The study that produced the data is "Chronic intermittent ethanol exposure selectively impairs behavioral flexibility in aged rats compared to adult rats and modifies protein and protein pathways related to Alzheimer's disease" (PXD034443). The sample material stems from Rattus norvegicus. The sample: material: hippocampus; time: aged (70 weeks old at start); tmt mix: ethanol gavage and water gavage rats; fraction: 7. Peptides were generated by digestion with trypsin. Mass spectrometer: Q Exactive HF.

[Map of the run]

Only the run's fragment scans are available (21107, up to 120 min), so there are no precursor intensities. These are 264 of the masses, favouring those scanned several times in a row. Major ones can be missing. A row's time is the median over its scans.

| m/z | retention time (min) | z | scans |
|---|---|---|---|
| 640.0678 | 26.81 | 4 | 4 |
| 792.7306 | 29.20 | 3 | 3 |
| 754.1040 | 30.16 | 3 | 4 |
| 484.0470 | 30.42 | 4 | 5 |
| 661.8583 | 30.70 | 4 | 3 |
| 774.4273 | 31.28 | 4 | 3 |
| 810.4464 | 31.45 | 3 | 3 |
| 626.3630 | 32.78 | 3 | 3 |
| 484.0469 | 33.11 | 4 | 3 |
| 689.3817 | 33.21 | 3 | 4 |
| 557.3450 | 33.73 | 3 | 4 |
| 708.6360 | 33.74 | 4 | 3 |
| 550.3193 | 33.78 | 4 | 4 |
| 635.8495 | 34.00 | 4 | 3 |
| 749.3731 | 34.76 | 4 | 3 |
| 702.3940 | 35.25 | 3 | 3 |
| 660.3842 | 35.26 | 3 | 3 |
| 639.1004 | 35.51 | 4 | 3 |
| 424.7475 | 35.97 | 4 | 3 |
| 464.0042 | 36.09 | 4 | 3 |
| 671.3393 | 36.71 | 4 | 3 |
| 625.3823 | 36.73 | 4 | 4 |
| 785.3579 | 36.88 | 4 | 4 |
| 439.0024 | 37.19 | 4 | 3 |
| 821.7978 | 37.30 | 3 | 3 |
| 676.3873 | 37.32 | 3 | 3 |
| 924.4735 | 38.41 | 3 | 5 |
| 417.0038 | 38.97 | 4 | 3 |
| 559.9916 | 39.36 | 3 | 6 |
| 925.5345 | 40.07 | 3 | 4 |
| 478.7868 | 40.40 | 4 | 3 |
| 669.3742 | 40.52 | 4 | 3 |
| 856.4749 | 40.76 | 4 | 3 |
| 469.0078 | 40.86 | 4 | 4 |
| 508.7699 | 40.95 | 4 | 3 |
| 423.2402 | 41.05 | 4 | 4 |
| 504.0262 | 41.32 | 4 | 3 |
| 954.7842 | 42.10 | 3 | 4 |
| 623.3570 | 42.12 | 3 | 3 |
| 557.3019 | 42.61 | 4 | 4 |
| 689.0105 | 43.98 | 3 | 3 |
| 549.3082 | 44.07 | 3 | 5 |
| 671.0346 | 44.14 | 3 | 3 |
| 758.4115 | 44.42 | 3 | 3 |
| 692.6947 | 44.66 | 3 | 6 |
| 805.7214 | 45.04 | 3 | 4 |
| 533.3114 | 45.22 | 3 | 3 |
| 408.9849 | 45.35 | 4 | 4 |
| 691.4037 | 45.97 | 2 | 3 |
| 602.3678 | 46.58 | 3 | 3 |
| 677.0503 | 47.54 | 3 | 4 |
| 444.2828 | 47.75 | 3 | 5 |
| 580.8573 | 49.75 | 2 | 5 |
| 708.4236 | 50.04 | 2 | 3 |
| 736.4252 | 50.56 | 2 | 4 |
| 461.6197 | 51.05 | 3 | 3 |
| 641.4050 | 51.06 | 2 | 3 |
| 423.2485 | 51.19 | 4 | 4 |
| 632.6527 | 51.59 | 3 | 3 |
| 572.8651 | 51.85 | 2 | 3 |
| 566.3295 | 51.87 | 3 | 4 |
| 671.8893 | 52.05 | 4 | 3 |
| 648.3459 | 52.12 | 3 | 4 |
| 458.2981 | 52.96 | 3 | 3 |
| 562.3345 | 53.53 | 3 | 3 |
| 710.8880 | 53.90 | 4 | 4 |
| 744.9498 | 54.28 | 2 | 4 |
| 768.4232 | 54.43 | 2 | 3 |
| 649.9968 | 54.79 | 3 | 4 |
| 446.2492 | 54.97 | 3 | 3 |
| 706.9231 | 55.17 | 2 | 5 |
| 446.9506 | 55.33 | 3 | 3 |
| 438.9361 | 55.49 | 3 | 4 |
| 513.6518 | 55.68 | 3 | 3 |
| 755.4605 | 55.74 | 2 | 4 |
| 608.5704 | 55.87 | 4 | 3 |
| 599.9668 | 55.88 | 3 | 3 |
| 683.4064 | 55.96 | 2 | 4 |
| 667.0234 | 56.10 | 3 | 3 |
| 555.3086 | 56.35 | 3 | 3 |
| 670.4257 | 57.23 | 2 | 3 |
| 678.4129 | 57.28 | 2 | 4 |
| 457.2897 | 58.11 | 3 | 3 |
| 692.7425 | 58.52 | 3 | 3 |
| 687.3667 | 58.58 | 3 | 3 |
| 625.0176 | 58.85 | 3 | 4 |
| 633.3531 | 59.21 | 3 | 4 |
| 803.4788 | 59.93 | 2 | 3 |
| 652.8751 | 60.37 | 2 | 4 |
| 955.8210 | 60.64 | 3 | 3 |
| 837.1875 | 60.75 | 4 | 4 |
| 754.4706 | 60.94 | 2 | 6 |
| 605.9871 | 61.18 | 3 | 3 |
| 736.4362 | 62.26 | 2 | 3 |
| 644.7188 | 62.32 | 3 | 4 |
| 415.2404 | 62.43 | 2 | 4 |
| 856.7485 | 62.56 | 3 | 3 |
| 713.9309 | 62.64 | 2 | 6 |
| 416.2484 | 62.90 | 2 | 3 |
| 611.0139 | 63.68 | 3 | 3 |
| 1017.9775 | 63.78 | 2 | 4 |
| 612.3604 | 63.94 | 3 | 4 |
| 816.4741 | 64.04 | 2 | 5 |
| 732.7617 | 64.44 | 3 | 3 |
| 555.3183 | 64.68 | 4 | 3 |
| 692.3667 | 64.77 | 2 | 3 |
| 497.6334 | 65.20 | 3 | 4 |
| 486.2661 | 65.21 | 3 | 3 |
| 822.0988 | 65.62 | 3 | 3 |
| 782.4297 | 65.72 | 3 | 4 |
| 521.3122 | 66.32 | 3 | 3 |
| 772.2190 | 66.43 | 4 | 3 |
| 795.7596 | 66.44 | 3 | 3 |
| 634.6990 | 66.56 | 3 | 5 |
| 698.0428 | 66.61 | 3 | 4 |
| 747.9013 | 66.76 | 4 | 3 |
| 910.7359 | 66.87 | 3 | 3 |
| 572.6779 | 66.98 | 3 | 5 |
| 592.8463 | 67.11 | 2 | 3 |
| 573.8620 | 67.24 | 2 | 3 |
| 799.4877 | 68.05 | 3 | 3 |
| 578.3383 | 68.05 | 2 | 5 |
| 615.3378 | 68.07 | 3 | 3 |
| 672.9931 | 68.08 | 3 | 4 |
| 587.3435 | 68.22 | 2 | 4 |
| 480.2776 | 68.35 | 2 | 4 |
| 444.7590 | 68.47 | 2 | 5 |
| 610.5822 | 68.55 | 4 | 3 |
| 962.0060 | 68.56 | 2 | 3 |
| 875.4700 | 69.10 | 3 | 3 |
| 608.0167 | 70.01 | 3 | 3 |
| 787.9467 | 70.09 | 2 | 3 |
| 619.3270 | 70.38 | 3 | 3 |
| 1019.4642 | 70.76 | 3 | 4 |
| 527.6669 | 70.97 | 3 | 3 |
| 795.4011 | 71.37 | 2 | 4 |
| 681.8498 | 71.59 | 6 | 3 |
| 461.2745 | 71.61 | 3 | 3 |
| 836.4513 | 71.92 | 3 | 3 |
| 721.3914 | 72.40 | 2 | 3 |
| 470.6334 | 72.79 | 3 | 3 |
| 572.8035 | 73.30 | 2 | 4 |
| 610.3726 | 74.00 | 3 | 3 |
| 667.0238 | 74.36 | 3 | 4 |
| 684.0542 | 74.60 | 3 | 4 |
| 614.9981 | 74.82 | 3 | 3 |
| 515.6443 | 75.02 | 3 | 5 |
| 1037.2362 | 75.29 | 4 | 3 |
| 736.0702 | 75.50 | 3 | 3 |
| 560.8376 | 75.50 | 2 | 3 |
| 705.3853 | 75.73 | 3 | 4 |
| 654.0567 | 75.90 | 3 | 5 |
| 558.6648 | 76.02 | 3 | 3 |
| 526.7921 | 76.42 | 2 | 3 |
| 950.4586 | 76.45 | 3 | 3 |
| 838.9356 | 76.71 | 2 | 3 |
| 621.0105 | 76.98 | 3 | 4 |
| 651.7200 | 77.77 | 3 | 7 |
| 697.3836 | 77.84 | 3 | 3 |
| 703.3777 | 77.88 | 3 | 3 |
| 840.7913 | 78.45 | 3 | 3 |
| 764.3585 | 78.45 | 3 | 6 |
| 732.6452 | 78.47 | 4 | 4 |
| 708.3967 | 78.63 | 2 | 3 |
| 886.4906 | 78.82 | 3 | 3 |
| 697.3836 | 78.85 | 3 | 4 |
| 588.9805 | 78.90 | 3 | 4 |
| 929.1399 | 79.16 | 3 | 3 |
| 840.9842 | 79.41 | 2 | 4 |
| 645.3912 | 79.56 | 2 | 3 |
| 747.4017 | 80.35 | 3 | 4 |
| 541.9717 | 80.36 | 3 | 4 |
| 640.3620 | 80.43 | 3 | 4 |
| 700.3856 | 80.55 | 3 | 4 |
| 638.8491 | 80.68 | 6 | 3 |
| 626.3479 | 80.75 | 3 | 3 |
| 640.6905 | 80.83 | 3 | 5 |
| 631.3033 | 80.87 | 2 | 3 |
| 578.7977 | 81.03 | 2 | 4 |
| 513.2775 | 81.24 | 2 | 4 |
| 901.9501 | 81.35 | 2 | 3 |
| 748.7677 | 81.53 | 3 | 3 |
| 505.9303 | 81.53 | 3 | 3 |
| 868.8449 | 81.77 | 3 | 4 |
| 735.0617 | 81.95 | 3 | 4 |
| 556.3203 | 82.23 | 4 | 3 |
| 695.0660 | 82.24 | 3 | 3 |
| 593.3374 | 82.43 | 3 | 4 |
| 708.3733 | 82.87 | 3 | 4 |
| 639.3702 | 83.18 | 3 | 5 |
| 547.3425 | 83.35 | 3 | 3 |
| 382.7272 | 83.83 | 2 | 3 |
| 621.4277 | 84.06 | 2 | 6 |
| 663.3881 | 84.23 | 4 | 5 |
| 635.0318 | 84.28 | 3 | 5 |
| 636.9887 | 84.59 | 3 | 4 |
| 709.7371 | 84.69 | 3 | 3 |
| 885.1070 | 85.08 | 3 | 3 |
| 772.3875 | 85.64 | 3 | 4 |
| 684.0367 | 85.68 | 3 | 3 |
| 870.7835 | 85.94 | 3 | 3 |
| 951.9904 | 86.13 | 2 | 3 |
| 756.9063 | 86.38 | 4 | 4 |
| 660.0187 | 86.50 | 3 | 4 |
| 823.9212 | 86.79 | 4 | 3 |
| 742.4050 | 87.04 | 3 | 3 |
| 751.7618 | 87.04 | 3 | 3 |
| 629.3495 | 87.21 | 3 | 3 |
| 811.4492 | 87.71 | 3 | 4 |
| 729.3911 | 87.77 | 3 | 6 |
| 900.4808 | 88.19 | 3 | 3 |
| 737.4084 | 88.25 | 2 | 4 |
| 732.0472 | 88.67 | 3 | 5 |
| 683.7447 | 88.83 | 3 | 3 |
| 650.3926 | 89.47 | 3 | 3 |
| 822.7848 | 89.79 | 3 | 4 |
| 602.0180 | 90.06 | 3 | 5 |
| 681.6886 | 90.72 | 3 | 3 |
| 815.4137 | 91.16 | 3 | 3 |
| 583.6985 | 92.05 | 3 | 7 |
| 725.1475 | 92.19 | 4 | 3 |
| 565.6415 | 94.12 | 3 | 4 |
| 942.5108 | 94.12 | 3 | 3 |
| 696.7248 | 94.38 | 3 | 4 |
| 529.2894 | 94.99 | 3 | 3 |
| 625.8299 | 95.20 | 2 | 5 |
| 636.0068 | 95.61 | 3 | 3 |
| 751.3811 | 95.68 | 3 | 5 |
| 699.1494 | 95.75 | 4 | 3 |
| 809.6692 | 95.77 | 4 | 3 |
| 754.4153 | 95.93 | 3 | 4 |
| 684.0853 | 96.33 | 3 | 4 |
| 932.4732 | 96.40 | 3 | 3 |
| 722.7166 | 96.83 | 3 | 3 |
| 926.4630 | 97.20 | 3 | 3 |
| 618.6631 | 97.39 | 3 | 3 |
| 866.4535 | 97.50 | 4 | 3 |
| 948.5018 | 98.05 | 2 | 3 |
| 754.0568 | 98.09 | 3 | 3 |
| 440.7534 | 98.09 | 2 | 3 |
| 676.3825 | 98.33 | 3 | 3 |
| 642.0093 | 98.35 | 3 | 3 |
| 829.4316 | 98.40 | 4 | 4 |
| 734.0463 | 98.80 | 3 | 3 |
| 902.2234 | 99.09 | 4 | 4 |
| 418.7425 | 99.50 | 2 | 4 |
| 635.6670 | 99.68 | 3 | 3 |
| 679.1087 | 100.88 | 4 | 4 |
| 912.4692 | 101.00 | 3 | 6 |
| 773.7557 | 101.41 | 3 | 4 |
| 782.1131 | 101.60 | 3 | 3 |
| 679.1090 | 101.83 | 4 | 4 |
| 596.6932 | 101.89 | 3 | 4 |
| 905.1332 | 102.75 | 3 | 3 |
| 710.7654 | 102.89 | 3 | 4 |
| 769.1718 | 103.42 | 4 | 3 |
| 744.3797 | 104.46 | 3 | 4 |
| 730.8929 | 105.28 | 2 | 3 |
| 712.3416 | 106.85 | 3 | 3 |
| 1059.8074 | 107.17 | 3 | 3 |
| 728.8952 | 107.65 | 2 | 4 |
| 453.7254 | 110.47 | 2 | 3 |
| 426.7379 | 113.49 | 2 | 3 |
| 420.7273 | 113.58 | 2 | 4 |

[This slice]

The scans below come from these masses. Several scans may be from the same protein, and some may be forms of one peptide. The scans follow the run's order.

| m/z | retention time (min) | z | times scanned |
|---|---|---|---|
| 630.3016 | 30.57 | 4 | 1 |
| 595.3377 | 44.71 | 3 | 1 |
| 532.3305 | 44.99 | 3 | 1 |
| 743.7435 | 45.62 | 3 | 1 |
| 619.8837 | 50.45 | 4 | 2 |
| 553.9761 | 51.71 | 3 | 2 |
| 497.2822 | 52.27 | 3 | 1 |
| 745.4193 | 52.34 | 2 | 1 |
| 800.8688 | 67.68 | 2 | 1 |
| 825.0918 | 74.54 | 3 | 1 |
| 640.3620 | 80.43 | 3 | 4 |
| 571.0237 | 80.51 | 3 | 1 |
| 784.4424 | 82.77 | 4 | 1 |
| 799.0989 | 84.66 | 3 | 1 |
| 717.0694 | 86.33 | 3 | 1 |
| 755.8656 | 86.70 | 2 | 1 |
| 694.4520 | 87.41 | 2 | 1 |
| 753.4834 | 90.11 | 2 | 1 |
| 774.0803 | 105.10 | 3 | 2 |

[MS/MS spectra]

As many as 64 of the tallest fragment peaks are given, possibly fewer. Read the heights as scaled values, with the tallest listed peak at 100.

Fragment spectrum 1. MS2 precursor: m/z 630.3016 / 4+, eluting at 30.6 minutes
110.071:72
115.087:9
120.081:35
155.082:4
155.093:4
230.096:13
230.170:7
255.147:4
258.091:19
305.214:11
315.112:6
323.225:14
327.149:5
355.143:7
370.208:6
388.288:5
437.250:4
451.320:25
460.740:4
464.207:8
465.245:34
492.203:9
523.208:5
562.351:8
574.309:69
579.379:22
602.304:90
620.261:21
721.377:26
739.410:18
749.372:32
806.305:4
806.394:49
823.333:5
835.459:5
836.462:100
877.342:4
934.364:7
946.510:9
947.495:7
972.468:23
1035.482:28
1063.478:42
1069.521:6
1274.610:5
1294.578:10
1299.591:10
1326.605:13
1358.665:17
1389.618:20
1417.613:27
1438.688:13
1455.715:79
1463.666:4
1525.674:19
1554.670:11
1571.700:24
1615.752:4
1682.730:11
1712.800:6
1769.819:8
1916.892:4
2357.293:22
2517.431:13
Putative IDs: {"(+304.21)-C(+57.02)HFGPC(+57.02)PPC(+57.02)HQPC(+57.02)QK(+304.21)": 0.99}
Protein: Nuclear transcription factor, X-box binding-like 1 (Nfxl1, F1LNF3)
Peak labels: 836.462: y4, 602.304: b2, 1455.715: y9, 110.071: imm. H, 574.309: a2, 806.394: b4, 1063.478: b6, 120.081: imm. F, 465.245: b1, 749.372: b3, 1035.482: a6, 1417.613: b9, 721.377: a3, 451.320: y1, 579.379: y2, 620.261: internal PPC(+57.02)HQ, 1389.618: a9, 258.091: internal PC(+57.02), 739.410: y3, 1358.665: y8, 1438.688: y9-17, 230.096: internal PC(+57.02)-28, 1554.670: b10, 305.214: cleaved tag, 1682.730: b11, 492.203: internal PPC(+57.02)H, 1769.819: y12, 562.351: y2-17, 947.495: y5-17, 355.143: internal PC(+57.02)P, 370.208: y3^2, 315.112: internal GPC(+57.02), 1712.800: y11, 523.208: internal PC(+57.02)HQ, 437.250: a1, 155.082: internal GP, 1615.752: y10, 1916.892: y13

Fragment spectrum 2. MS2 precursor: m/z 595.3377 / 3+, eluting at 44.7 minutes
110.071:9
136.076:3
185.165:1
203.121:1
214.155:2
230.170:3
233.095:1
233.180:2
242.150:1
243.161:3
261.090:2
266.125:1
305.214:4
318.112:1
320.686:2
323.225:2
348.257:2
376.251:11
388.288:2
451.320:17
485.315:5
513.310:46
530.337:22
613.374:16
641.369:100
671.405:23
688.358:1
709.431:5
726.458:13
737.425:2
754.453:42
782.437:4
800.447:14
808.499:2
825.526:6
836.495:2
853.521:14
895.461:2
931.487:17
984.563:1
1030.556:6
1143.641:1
Putative IDs: {"(+304.21)-AHQLVMEGYK(+304.21)": 0.99}
Protein: Serine/threonine-protein phosphatase 4 catalytic subunit (Ppp4c, Q5BJ92)
Peak labels: 641.369: b3, 513.310: b2, 754.453: b4, 671.405: y3, 451.320: y1, 931.487: y5, 613.374: a3, 853.521: b5, 800.447: y4, 726.458: a4, 376.251: b1, 110.071: imm. H, 825.526: a5, 1030.556: y6, 485.315: a2, 782.437: y4-18, 305.214: cleaved tag, 136.076: imm. Y, 737.425: b4-17, 348.257: a1, 214.155: internal QL-28, 836.495: b5-17, 261.090: internal ME, 242.150: internal QL, 984.563: b6, 318.112: internal MEG, 233.095: internal ME-28, 1143.641: y7, 266.125: internal HQ

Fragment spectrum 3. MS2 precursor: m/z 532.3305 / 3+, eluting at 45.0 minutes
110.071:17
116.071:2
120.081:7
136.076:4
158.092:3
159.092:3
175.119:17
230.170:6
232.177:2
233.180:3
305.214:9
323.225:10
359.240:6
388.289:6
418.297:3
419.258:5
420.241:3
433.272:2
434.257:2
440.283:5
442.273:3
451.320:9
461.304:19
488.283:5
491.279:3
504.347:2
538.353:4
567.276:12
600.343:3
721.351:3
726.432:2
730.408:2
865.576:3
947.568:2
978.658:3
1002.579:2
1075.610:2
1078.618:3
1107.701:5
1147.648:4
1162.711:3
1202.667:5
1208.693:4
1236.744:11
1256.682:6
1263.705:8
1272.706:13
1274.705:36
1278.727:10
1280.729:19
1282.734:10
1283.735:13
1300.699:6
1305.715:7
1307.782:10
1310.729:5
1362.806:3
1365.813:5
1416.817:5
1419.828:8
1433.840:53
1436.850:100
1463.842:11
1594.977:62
Putative IDs: {"(+304.21)-QK(+304.21)IEELAR": 0.50, "(+304.21)-QK(+304.21)LEEALR": 0.35}
Peak labels, assuming the first: 1594.977: precursor, 175.119: y1, 1236.744: b5, 305.214: cleaved tag, 359.240: y3, 488.283: y4, 1107.701: b4, 978.658: b3, 865.576: b2, 158.092: y1-17, 1162.711: y7, 433.272: b1, 730.408: y6

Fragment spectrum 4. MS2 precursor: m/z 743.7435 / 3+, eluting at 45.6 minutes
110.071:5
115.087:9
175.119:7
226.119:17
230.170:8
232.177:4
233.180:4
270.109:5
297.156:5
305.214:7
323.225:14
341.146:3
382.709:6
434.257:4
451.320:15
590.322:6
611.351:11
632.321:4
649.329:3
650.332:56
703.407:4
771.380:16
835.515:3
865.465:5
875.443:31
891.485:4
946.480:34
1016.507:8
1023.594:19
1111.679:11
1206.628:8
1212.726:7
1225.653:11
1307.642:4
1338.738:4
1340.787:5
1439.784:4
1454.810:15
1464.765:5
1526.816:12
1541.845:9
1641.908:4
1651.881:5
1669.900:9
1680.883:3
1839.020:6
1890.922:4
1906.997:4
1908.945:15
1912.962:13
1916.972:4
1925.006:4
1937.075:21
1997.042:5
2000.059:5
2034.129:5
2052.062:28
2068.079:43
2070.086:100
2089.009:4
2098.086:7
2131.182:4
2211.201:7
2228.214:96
Putative IDs: {"(+304.21)-GNNLSTISDTSPMK(+304.21)R": 0.90}
Protein: Voltage-dependent P/Q-type calcium channel subunit alpha-1A (Cacna1a, P54282)
Peak labels: 1023.594: y6, 1526.816: y11, 1225.653: y8, 1206.628: b9, 175.119: y1, 305.214: cleaved tag, 590.322: b3, 891.485: b6, 1338.738: y9, 703.407: b4, 1439.784: y10, 835.515: y4
Likely also present: (+304.21)-K(+304.21)C(+57.02)TLTQDSQC(+57.02)SDGLC(+57.02)C(+57.02)K(+304.21) (4+), giving 451.320: y1, 611.351: y2, 771.380: y3, 1111.679: b4, 1212.726: b5, 1340.787: b6

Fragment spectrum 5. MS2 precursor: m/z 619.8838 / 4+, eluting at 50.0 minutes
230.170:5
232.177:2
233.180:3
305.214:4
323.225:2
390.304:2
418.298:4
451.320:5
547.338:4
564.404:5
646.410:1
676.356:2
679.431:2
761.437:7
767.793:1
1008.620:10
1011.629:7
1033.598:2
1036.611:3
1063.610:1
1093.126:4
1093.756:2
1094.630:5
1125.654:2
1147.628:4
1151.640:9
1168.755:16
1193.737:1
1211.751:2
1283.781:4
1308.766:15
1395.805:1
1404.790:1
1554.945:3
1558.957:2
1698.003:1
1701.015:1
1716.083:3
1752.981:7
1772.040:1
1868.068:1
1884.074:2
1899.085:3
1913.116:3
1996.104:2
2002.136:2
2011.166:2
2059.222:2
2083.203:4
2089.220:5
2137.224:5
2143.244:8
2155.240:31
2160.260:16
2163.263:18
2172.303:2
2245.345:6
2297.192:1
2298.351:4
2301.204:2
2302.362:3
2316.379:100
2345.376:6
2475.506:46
Putative IDs: {"(+304.21)-IEVDK(+304.21)N(+0.98)GK(+304.21)DIK(+304.21)": 0.99}
Protein: Versican core protein (Fragments) (Vcan, Q9ERB4)
Peak labels: 1168.755: y5, 1308.766: b6, 761.437: b4, 564.404: y2, 451.320: y1, 418.298: b1, 305.214: cleaved tag, 1283.781: y6, 547.338: b2, 1716.083: y7, 1913.116: b9, 2059.222: y10, 679.431: y3, 390.304: a1, 1193.737: b5, 646.410: b3

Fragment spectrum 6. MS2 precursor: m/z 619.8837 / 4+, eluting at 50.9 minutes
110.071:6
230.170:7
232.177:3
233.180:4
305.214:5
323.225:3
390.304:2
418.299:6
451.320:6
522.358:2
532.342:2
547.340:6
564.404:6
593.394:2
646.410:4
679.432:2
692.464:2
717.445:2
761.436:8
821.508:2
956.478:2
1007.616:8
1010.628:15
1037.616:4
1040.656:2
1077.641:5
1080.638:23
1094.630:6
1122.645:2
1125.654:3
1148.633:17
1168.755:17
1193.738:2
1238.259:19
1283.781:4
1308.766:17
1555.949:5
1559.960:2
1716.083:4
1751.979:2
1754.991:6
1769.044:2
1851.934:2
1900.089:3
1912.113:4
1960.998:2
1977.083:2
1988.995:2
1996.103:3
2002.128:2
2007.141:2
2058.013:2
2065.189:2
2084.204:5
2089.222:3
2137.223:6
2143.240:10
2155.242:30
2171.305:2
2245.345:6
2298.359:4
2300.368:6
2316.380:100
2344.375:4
Same precursor as scan 5. Shared peaks include that scan's b5, b6, y1, y2, y3, y5, y6 and y7.
Putative IDs: {"(+304.21)-IEVDK(+304.21)N(+0.98)GK(+304.21)DIK(+304.21)": 0.99}
Protein: Versican core protein (Fragments) (Vcan, Q9ERB4)
Peak labels: 1168.755: y5, 1308.766: b6, 761.436: b4, 451.320: y1, 418.299: b1, 547.340: b2, 564.404: y2, 305.214: cleaved tag, 1716.083: y7, 646.410: b3, 1283.781: y6, 679.432: y3, 390.304: a1, 1193.738: b5

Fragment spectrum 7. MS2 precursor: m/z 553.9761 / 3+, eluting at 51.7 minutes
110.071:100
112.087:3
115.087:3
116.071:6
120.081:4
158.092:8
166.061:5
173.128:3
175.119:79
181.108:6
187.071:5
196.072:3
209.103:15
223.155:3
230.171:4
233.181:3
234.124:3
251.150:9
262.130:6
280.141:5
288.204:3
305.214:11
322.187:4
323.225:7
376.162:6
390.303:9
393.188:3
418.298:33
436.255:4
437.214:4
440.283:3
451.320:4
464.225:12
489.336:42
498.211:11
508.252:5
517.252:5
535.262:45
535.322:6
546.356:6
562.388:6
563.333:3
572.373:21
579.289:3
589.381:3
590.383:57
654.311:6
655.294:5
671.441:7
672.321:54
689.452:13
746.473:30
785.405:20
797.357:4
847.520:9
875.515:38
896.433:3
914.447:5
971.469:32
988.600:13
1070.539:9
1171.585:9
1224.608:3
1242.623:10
Putative IDs: {"(+304.21)-LATVGELHAAW(+31.99)R": 0.90}
Protein: Versican core protein (Fragments) (Vcan, Q9ERB4)
Peak labels: 110.071: imm. H, 175.119: y1, 590.383: b3, 672.321: y5, 535.262: y4, 489.336: b2, 875.515: b6, 418.298: b1, 971.469: y8, 746.473: b5, 572.373: b3-18, 785.405: y6, 209.103: internal HA, 689.452: b4, 988.600: b7, 464.225: y3, 498.211: internal HAAW(+31.99), 305.214: cleaved tag, 1242.623: y11, 847.520: a6, 390.303: a1, 1171.585: y10, 1070.539: y9, 251.150: internal LH, 158.092: y1-17, 671.441: b4-18, 376.162: y2-17, 181.108: internal HA-28, 562.388: a3, 914.447: y7, 280.141: internal HAA, 187.071: internal GE, 517.252: y4-18, 655.294: y5-17, 322.187: internal LHA, 437.214: internal GELH, 223.155: internal LH-28, 563.333: b8^2, 112.087: imm. R-17, 1224.608: y11-18, 896.433: y7-18, 393.188: y2

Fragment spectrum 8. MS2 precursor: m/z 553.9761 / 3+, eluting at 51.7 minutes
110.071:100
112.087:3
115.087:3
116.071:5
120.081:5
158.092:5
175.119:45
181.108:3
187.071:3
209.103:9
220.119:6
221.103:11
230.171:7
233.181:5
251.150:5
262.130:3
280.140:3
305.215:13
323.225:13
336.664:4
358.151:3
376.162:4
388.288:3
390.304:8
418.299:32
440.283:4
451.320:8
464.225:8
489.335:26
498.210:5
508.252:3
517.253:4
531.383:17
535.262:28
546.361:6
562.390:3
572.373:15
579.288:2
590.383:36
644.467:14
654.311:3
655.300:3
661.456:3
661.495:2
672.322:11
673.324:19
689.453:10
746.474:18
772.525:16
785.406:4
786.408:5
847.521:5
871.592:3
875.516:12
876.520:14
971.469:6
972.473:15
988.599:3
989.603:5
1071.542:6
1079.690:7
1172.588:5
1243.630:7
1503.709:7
Same precursor as scan 7 and at about the same time. Shared peaks include that scan's b6, b7, y1, y3, y4, y5, y6 and y8.
Putative IDs: {"(+304.21)-LATVGELHAAW(+31.99)R": 0.90}
Protein: Versican core protein (Fragments) (Vcan, Q9ERB4)
Peak labels: 110.071: imm. H, 175.119: y1, 590.383: b3, 418.299: b1, 535.262: y4, 489.335: b2, 746.474: b5, 572.373: b3-18, 305.215: cleaved tag, 875.516: b6, 672.322: y5, 689.453: b4, 209.103: internal HA, 464.225: y3, 390.304: a1, 971.469: y8, 498.210: internal HAAW(+31.99), 847.521: a6, 251.150: internal LH, 158.092: y1-17, 336.664: y5^2, 517.253: y4-18, 785.406: y6, 376.162: y2-17, 181.108: internal HA-28, 187.071: internal GE, 562.390: a3, 988.599: b7, 661.456: a4, 280.140: internal HAA, 112.087: imm. R-17, 655.300: y5-17

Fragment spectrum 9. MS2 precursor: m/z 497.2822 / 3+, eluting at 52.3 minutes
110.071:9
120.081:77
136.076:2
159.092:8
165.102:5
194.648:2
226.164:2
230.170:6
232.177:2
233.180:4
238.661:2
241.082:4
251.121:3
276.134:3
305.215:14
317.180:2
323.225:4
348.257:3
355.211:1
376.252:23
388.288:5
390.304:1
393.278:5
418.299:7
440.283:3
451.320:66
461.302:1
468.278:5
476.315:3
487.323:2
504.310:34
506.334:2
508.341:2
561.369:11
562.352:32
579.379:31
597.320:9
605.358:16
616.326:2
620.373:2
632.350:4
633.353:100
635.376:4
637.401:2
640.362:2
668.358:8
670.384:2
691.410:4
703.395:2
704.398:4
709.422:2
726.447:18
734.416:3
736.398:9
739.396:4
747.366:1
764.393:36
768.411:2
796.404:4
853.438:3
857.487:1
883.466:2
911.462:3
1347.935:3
Putative IDs: {"(+304.21)-AQEMFQK(+304.21)": 0.99}
Protein: Voltage-dependent P/Q-type calcium channel subunit alpha-1A (Cacna1a, P54282)
Peak labels: 633.353: b3, 120.081: imm. F, 451.320: y1, 764.393: b4, 504.310: b2, 562.352: y2-17, 579.379: y2, 376.252: b1, 726.447: y3, 605.358: a3, 305.215: cleaved tag, 561.369: y2-18, 736.398: a4, 911.462: b5, 348.257: a1, 476.315: a2, 276.134: internal FQ, 226.164: y1^2, 883.466: a5, 709.422: y3-17, 616.326: b3-17, 355.211: y3-17^2, 747.366: b4-17, 857.487: y4

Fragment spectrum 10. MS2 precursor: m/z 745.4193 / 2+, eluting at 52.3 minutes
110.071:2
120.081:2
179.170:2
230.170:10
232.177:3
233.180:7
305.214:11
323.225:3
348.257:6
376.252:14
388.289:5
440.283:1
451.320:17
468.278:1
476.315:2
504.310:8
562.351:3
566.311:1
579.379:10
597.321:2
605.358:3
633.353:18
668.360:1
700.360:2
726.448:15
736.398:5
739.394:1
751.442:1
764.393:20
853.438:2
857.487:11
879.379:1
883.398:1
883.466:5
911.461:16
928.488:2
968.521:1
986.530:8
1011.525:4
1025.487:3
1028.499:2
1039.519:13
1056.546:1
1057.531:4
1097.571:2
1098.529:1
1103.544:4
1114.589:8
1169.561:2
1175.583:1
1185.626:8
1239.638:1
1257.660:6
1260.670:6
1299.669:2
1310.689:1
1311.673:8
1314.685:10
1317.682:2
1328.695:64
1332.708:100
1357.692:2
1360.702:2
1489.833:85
The same neutral mass as scan 9, in a different charge state and at about the same time. Shared peaks include scan 9's b2, b3, b4, b5, y1, y2, y3 and y4.
Putative IDs: {"(+304.21)-AQEMFQK(+304.21)": 0.99}
Protein: Voltage-dependent P/Q-type calcium channel subunit alpha-1A (Cacna1a, P54282)
Peak labels: 1489.833: precursor, 764.393: b4, 633.353: b3, 451.320: y1, 911.461: b5, 726.448: y3, 376.252: b1, 1039.519: b6, 305.214: cleaved tag, 857.487: y4, 579.379: y2, 1114.589: y6, 504.310: b2, 986.530: y5, 348.257: a1, 736.398: a4, 883.466: a5, 1011.525: a6, 605.358: a3, 562.351: y2-17, 1097.571: y6-17, 120.081: imm. F, 476.315: a2, 968.521: y5-18

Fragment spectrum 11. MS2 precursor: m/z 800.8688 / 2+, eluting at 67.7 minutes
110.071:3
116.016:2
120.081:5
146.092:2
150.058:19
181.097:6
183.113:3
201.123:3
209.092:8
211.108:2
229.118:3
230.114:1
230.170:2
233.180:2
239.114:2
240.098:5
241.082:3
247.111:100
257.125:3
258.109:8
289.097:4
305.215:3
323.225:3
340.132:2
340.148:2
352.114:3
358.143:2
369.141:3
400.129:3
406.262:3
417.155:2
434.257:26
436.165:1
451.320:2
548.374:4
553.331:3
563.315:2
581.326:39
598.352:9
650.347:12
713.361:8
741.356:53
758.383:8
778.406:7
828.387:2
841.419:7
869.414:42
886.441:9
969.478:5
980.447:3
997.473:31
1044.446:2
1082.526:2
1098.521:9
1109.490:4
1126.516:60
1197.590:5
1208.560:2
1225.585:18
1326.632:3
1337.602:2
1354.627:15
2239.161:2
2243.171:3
Putative IDs: {"(+304.21)-EFC(+57.02)QQEVEPM": 0.99}
Protein: Ubiquitin thioesterase OTUB1 (Otub1, B2RYG6)
Peak labels: 247.111: y2, 1126.516: b6, 741.356: b3, 869.414: b4, 581.326: b2, 997.473: b5, 434.257: b1, 150.058: y1, 1225.585: b7, 1354.627: b8, 1098.521: a6, 713.361: a3, 258.109: internal QE, 841.419: a4, 240.098: internal QE-18, 969.478: a5, 120.081: imm. F, 1197.590: a7, 1109.490: b6-17, 289.097: internal C(+57.02)Q, 257.125: internal QQ, 305.215: cleaved tag, 553.331: a2, 980.447: b5-17, 229.118: internal EV, 201.123: internal EV-28, 1326.632: a8, 406.262: a1, 358.143: y3-18, 563.315: b2-18, 1337.602: b8-17, 1208.560: b7-17, 211.108: internal EV-18, 417.155: internal C(+57.02)QQ, 436.165: internal FC(+57.02)Q, 230.114: internal QE-28

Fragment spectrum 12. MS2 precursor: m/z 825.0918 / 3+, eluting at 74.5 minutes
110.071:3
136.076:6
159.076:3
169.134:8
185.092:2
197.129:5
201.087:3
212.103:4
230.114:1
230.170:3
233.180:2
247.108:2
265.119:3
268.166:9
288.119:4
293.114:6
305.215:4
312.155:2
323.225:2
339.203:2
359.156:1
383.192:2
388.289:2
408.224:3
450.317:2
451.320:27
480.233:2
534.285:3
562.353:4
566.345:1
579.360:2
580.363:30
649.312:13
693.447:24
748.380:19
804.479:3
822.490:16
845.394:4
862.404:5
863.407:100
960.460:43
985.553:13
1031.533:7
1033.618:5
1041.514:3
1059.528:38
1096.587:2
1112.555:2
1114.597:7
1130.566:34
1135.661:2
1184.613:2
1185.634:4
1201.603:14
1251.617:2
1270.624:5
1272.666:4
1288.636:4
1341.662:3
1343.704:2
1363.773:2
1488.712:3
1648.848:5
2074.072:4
Putative IDs: {"(+304.21)-NDDVDPVAASAEYELEK(+304.21)": 0.99}
Protein: Neurabin-1 (Ppp1r9a, O35867)
Peak labels: 863.407: b5, 960.460: b6, 1059.528: b7, 1130.566: b8, 580.363: y2, 451.320: y1, 693.447: y3, 748.380: b4, 822.490: y4, 1201.603: b9, 649.312: b3, 985.553: y5, 268.166: internal PVA, 169.134: internal PV-28, 1114.597: y6, 1031.533: a7, 293.114: internal EY, 136.076: imm. Y, 1270.624: b10-18, 197.129: internal PV, 1288.636: b10, 845.394: b5-18, 212.103: internal AAS-18, 1185.634: y7, 562.353: y2-18, 1272.666: y8, 288.119: internal SAE, 305.215: cleaved tag, 804.479: y4-18, 265.119: internal EY-28, 1488.712: b12, 1341.662: b11-18, 1041.514: b7-18, 201.087: internal AE, 159.076: internal AS, 534.285: b2, 1112.555: b8-18, 312.155: internal VDP, 339.203: internal PVAA, 1096.587: y6-18, 1343.704: y9, 383.192: internal DPVA, 230.114: internal AAS, 359.156: internal ASAE

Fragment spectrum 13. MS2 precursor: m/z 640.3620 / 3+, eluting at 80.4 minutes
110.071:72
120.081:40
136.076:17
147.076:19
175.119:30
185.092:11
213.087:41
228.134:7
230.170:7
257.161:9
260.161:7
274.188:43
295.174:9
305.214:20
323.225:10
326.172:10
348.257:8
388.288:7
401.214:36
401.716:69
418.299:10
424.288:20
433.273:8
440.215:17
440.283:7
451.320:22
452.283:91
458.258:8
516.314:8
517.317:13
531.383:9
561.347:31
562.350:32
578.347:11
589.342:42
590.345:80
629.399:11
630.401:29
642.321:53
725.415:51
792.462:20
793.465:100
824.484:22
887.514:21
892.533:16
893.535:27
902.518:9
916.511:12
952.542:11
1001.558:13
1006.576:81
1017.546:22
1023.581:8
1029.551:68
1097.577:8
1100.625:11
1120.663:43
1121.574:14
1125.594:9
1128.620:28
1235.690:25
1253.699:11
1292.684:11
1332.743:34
Putative IDs: {"(+304.21)-FHPDINVYIIEVR": 0.99}
Protein: Versican core protein (Fragments) (Vcan, Q9ERB4)
Peak labels: 452.283: b1, 110.071: imm. H, 274.188: y2, 589.342: b2, 120.081: imm. F, 401.214: b4^2, 561.347: a2, 175.119: y1, 305.214: cleaved tag, 424.288: a1, 792.462: y6, 136.076: imm. Y, 440.215: internal PDIN, 629.399: y5, 326.172: internal PDI, 295.174: b2^2, 257.161: y2-17, 516.314: y4

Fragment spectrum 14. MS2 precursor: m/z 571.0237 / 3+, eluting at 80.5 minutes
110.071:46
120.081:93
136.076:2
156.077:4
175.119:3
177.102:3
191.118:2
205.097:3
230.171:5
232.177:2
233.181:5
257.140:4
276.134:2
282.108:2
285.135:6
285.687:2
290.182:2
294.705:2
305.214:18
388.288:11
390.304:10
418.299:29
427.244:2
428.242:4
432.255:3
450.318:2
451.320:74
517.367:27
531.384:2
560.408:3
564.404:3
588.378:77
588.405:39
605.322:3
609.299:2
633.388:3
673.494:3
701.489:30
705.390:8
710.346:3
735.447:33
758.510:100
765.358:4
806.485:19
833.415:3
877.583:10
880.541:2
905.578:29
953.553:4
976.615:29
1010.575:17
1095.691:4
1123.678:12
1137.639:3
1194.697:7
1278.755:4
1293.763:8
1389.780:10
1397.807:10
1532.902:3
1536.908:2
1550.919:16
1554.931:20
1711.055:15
Putative IDs: {"(+304.21)-IVALGFAFHK(+304.21)": 0.99}
Protein: Voltage-dependent P/Q-type calcium channel subunit alpha-1A (Cacna1a, P54282)
Peak labels: 758.510: b5, 120.081: imm. F, 588.378: y2, 451.320: y1, 110.071: imm. H, 588.405: b3, 735.447: y3, 701.489: b4, 976.615: b7, 905.578: b6, 418.299: b1, 517.367: b2, 806.485: y4, 305.214: cleaved tag, 1010.575: y6, 1711.055: precursor, 1123.678: b8, 390.304: a1, 877.583: a6, 1293.763: y9, 1194.697: y8, 285.135: internal FH, 1095.691: a8, 953.553: y5, 257.140: internal FH-28, 177.102: internal GF-28, 673.494: a4, 205.097: internal GF, 560.408: a3, 276.134: internal GFA

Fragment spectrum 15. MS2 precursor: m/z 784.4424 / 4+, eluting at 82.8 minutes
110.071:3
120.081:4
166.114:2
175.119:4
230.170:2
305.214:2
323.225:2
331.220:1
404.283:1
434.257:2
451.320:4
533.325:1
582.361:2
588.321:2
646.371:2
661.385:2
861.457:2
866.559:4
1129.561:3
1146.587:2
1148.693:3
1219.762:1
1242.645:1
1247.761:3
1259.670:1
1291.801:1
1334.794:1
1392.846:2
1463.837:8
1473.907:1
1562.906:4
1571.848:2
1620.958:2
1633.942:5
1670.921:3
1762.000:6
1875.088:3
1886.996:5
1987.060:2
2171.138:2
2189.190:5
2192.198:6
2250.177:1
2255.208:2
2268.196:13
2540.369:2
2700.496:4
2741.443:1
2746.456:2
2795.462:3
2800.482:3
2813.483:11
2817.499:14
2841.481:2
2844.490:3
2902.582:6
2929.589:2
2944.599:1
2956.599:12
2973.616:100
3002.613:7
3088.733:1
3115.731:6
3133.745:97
Putative IDs: {"(+304.21)-EK(+304.21)PGQVSEVAQLISQTLEQERR via the M+1 peak": 0.99}
Protein: Neurabin-1 (Ppp1r9a, O35867)
Peak labels: 3133.745: precursor, 2268.196: y20, 1463.837: b8, 1762.000: b11, 1886.996: y16, 1633.942: b10, 1562.906: b9, 866.559: b2, 2700.496: y21, 175.119: y1, 1148.693: b5, 1129.561: y9-17, 1247.761: b6, 1875.088: b12, 1670.921: y14, 1146.587: y9, 588.321: y4, 434.257: b1, 166.114: y2^2, 1571.848: y13, 305.214: cleaved tag, 2171.138: y19, 331.220: y2, 1219.762: a6, 1242.645: y10-17, 1334.794: b7, 2250.177: y20-18, 1259.670: y10

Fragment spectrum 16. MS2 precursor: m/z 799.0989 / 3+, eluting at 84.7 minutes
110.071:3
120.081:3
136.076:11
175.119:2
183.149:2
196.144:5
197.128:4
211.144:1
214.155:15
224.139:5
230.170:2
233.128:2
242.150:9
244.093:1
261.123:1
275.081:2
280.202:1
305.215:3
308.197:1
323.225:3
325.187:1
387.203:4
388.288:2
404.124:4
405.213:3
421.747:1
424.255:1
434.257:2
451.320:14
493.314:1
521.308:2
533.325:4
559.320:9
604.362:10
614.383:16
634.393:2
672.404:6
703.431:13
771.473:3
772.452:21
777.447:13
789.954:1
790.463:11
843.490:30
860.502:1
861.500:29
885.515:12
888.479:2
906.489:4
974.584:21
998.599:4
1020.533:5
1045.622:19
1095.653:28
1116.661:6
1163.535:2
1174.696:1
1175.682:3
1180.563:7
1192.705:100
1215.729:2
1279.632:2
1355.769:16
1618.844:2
Putative IDs: {"(+304.21)-EVAVSALAAVC(+57.02)NEYYK(+304.21)": 0.99}
Protein: Tubulin-specific chaperone D (rCG_35584, A6HLP7)
Peak labels: 843.490: b6-18, 861.500: b6, 772.452: b5-18, 974.584: b7, 1045.622: b8, 614.383: y2, 451.320: y1, 703.431: b4, 777.447: y3, 790.463: b5, 136.076: imm. Y, 604.362: b3, 242.150: internal AAV, 1180.563: y6, 1116.661: b9, 1020.533: y5, 906.489: y4, 404.124: internal C(+57.02)NE, 533.325: b2, 305.215: cleaved tag, 1163.535: y6-17, 275.081: internal C(+57.02)N, 434.257: b1, 1618.844: b13, 1279.632: y7, 888.479: y4-18, 1215.729: b10, 244.093: internal NE

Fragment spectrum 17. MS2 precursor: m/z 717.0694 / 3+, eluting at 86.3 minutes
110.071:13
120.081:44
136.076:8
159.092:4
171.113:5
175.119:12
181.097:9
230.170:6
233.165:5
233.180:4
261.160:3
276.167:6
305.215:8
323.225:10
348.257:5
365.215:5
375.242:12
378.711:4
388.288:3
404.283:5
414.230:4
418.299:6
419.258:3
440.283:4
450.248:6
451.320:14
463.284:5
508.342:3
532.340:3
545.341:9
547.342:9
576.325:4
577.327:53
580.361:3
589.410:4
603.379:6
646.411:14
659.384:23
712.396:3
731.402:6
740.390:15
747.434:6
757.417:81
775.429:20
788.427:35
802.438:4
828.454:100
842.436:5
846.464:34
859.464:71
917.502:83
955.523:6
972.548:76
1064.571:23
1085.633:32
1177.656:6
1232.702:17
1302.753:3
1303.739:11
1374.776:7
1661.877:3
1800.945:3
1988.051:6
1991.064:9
Putative IDs: {"(+304.21)-ASNPTAAFILAENGIVTR": 0.99}
Protein: Dynein axonemal assembly factor 9 (Dnaaf9, A0ABK0LQG3)
Peak labels: 828.454: b6-18, 917.502: b7, 757.417: b5-18, 972.548: y9, 859.464: y8, 577.327: b3, 120.081: imm. F, 788.427: y7, 846.464: b6, 1085.633: y10, 1064.571: b8, 659.384: y6, 775.429: b5, 1232.702: y11, 175.119: y1, 1303.739: y12, 545.341: y5, 305.215: cleaved tag, 1374.776: y13, 276.167: y2, 1177.656: b9, 955.523: y9-17, 747.434: a5, 348.257: a1, 171.113: internal GI, 463.284: b2, 842.436: y8-17, 233.165: internal FI-28, 1661.877: b14, 261.160: internal FI

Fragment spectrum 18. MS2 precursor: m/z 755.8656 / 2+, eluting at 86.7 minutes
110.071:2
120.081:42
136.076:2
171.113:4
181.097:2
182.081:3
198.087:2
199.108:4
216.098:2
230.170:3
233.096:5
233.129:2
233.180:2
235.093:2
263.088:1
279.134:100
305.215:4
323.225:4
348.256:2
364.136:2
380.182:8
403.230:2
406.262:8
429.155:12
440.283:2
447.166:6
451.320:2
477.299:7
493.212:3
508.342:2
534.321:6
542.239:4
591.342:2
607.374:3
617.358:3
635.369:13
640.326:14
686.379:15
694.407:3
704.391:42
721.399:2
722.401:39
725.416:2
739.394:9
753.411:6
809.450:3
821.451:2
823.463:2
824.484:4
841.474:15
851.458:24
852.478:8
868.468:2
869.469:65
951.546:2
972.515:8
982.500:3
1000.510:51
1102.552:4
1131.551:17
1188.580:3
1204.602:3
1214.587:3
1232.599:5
Putative IDs: {"(+304.21)-TAGTSFMMTPY": 0.99}
Protein: Mitogen-activated protein kinase 10 (Mapk10, P49187) (or a close relative)
Peak labels: 279.134: y2, 869.469: b6, 1000.510: b7, 704.391: b5-18, 120.081: imm. F, 722.401: b5, 851.458: b6-18, 1131.551: b8, 841.474: a6, 635.369: b4, 406.262: b1, 972.515: a7, 380.182: y3, 477.299: b2, 534.321: b3, 233.096: internal MT, 1232.599: b9, 171.113: internal TP-28, 199.108: internal TP, 305.215: cleaved tag, 694.407: a5, 1204.602: a9, 1214.587: b9-18, 182.081: y1, 607.374: a4, 617.358: b4-18, 493.212: y4-18, 982.500: b7-18, 136.076: imm. Y, 181.097: internal TP-18, 364.136: internal MMT, 235.093: internal MM-28, 263.088: internal MM

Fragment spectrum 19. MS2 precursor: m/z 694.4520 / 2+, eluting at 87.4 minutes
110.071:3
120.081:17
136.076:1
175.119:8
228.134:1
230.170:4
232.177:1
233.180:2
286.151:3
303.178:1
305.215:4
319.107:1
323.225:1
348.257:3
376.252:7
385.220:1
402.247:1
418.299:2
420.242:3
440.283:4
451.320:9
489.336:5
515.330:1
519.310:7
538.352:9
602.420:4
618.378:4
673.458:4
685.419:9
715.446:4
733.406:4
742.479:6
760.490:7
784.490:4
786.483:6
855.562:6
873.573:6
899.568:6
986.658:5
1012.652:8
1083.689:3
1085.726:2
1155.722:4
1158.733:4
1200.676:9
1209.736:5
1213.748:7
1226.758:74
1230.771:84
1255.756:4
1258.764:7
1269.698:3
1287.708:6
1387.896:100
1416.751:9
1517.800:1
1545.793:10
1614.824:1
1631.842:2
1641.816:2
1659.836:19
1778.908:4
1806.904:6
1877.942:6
Putative IDs: {"(+304.21)-ALLASLIVQR": 0.99}
Protein: Aldehyde dehydrogenase family 3 member A2 (Aldh3a2, A0A8I6AF13)
Peak labels: 1387.896: precursor, 1012.652: y9, 175.119: y1, 760.490: b5, 376.252: b1, 873.573: b6, 742.479: b5-18, 855.562: b6-18, 786.483: y7, 899.568: y8, 489.336: b2, 986.658: b7, 602.420: b3, 673.458: b4, 305.215: cleaved tag, 715.446: y6, 348.257: a1, 286.151: y2-17, 1085.726: b8, 385.220: y3-17, 402.247: y3, 303.178: y2, 515.330: y4

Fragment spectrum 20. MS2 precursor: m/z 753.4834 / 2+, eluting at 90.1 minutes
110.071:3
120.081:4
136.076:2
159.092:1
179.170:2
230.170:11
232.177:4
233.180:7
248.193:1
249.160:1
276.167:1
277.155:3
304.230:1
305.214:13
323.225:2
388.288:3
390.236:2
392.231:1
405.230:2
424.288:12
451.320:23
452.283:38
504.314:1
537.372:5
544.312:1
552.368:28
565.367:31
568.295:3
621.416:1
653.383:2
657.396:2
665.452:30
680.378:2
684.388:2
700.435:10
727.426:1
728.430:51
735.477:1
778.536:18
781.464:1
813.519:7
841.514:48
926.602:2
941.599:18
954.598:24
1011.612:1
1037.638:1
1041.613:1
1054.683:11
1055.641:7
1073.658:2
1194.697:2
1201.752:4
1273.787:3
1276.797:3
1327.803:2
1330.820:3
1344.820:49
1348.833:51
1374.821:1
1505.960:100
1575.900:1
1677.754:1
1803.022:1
Putative IDs: {"(+304.21)-FLYIITK(+304.21)": 0.90, "(+304.21)-FLYLLTK(+304.21)": 0.10}
Protein: Tubulin-specific chaperone D (rCG_35584, A6HLP7)
Peak labels, assuming the first: 1505.960: precursor, 728.430: b3, 841.514: b4, 452.283: b1, 565.367: b2, 665.452: y3, 552.368: y2, 954.598: b5, 451.320: y1, 778.536: y4, 941.599: y5, 305.214: cleaved tag, 424.288: a1, 1054.683: y6, 700.435: a3, 1055.641: b6, 813.519: a4, 537.372: a2, 120.081: imm. F, 277.155: internal LY, 136.076: imm. Y, 390.236: internal LYI, 926.602: a5, 249.160: internal LY-28, 1037.638: b6-18

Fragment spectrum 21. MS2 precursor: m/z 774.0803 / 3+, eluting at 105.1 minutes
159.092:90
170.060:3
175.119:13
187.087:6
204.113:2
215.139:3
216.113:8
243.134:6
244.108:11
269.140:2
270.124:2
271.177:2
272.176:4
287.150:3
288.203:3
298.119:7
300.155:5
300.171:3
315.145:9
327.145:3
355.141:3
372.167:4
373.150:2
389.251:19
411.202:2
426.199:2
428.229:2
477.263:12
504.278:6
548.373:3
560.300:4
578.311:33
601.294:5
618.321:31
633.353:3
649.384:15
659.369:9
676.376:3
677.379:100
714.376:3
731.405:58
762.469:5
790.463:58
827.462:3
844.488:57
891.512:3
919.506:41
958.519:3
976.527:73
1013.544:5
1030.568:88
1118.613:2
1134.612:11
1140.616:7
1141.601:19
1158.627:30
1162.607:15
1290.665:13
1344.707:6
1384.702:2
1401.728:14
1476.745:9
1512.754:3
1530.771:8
Putative IDs: {"(+304.21)-GDTVIEGWQWLINDTLR": 0.99}
Protein: Tubulin-specific chaperone D (rCG_35584, A6HLP7)
Peak labels: 677.379: b4, 159.092: imm. W, 1030.568: y8, 976.527: b7, 731.405: y6, 790.463: b5, 844.488: y7, 919.506: b6, 578.311: b3, 618.321: y5, 1158.627: y9, 1141.601: y9-17, 389.251: y3, 649.384: a4, 1162.607: b8, 1401.728: y11, 175.119: y1, 1290.665: b9, 477.263: b2, 244.108: internal GW, 1134.612: a8, 315.145: internal WQ, 1476.745: b10, 659.369: b4-18, 216.113: internal GW-28, 1530.771: y12, 1140.616: y9-18, 1344.707: y10, 504.278: y4, 243.134: internal IE, 601.294: y5-17, 300.155: internal IEG, 1013.544: y8-17, 762.469: a5, 560.300: b3-18, 272.176: internal WL-28, 372.167: internal GWQ, 827.462: y7-17, 288.203: y2, 287.150: internal WQ-28, 714.376: y6-17, 300.171: internal WL, 1512.754: y12-18, 891.512: a6, 355.141: internal EGW-18, 215.139: internal TL, 958.519: b7-18, 1384.702: y11-17, 271.177: y2-17, 373.150: internal EGW, 428.229: internal QWL

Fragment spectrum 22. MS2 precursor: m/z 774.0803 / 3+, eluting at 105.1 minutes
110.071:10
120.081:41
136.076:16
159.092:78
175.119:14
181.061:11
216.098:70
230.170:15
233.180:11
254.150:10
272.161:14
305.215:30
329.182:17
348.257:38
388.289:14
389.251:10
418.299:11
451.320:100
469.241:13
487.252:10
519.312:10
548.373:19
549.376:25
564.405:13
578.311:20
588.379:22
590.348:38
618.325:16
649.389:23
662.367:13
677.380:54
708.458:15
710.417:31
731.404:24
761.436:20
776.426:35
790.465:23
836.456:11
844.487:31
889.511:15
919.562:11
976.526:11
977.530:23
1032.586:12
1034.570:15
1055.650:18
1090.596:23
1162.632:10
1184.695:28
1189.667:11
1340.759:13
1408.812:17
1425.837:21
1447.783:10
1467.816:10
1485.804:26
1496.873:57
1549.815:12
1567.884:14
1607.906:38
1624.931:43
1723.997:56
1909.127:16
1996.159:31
Same precursor as scan 21 and at about the same time. The peaks in common include scan 21's b4, b5, b7, y1, y3, y5, y6 and y7.
Putative IDs: {"(+304.21)-GDTVIEGWQWLINDTLR": 0.99}
Protein: Tubulin-specific chaperone D (rCG_35584, A6HLP7)
Peak labels: 159.092: imm. W, 677.380: b4, 844.487: y7, 305.215: cleaved tag, 731.404: y6, 790.465: b5, 649.389: a4, 578.311: b3, 618.325: y5, 175.119: y1, 976.526: b7, 389.251: y3, 487.252: y4-17

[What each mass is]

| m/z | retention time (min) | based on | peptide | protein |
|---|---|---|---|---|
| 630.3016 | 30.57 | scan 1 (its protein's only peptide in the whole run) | (+304.21)-C(+57.02)HFGPC(+57.02)PPC(+57.02)HQPC(+57.02)QK(+304.21) | Nfxl1 (rests on one peptide) |
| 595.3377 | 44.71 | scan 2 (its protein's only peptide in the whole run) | (+304.21)-AHQLVMEGYK(+304.21) | Ppp4c (rests on one peptide) |
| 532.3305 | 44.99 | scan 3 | (+304.21)-QK(+304.21)IEELAR (only a guess) | - |
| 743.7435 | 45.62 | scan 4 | (+304.21)-GNNLSTISDTSPMK(+304.21)R | Cacna1a |
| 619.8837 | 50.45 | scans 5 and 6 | (+304.21)-IEVDK(+304.21)N(+0.98)GK(+304.21)DIK(+304.21) | Vcan |
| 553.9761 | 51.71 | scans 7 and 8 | (+304.21)-LATVGELHAAW(+31.99)R | Vcan |
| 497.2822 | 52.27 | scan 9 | (+304.21)-AQEMFQK(+304.21) | Cacna1a |
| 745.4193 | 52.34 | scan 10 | (+304.21)-AQEMFQK(+304.21) | Cacna1a |
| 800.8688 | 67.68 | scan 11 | (+304.21)-EFC(+57.02)QQEVEPM | Otub1 |
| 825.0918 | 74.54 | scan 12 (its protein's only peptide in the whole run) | (+304.21)-NDDVDPVAASAEYELEK(+304.21) | Ppp1r9a (rests on one peptide) |
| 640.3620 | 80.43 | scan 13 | (+304.21)-FHPDINVYIIEVR | Vcan |
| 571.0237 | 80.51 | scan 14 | (+304.21)-IVALGFAFHK(+304.21) | Cacna1a |
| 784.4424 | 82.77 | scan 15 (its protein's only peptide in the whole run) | (+304.21)-EK(+304.21)PGQVSEVAQLISQTLEQERR via the M+1 peak | Ppp1r9a (rests on one peptide) |
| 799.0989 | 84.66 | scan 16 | (+304.21)-EVAVSALAAVC(+57.02)NEYYK(+304.21) | Tubulin-specific chaperone D (A6HLP7) |
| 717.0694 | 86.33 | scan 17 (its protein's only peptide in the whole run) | (+304.21)-ASNPTAAFILAENGIVTR | Dnaaf9 (rests on one peptide) |
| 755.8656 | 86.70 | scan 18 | (+304.21)-TAGTSFMMTPY | Mapk10 (or a close relative) |
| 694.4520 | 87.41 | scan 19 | (+304.21)-ALLASLIVQR | Aldh3a2 |
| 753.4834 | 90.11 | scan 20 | (+304.21)-FLYIITK(+304.21) | Tubulin-specific chaperone D (A6HLP7) |
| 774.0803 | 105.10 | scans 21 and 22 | (+304.21)-GDTVIEGWQWLINDTLR | Tubulin-specific chaperone D (A6HLP7) |

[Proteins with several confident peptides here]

- Scans 4, 9, 10 and 14: 3 peptides of Voltage-dependent P/Q-type calcium channel subunit alpha-1A (Cacna1a, P54282). These scans cover residues 154-163, 1987-1993 and 2061-2075 of its 2212 residues.
- Scans 5, 6, 7, 8 and 13: 3 peptides of Versican core protein (Fragments) (Vcan, Q9ERB4). These scans cover residues 69-79, 277-288 and 678-690 of its 2738 residues.
- Scans 12 and 15: 2 peptides of Neurabin-1 (Ppp1r9a, O35867). These scans cover residues 480-496 and 592-613 of its 1095 residues.
- Scans 16, 20, 21 and 22: 3 peptides of Tubulin-specific chaperone D (rCG_35584, A6HLP7). These scans cover residues 105-111, 673-689 and 704-719 of its 1172 residues.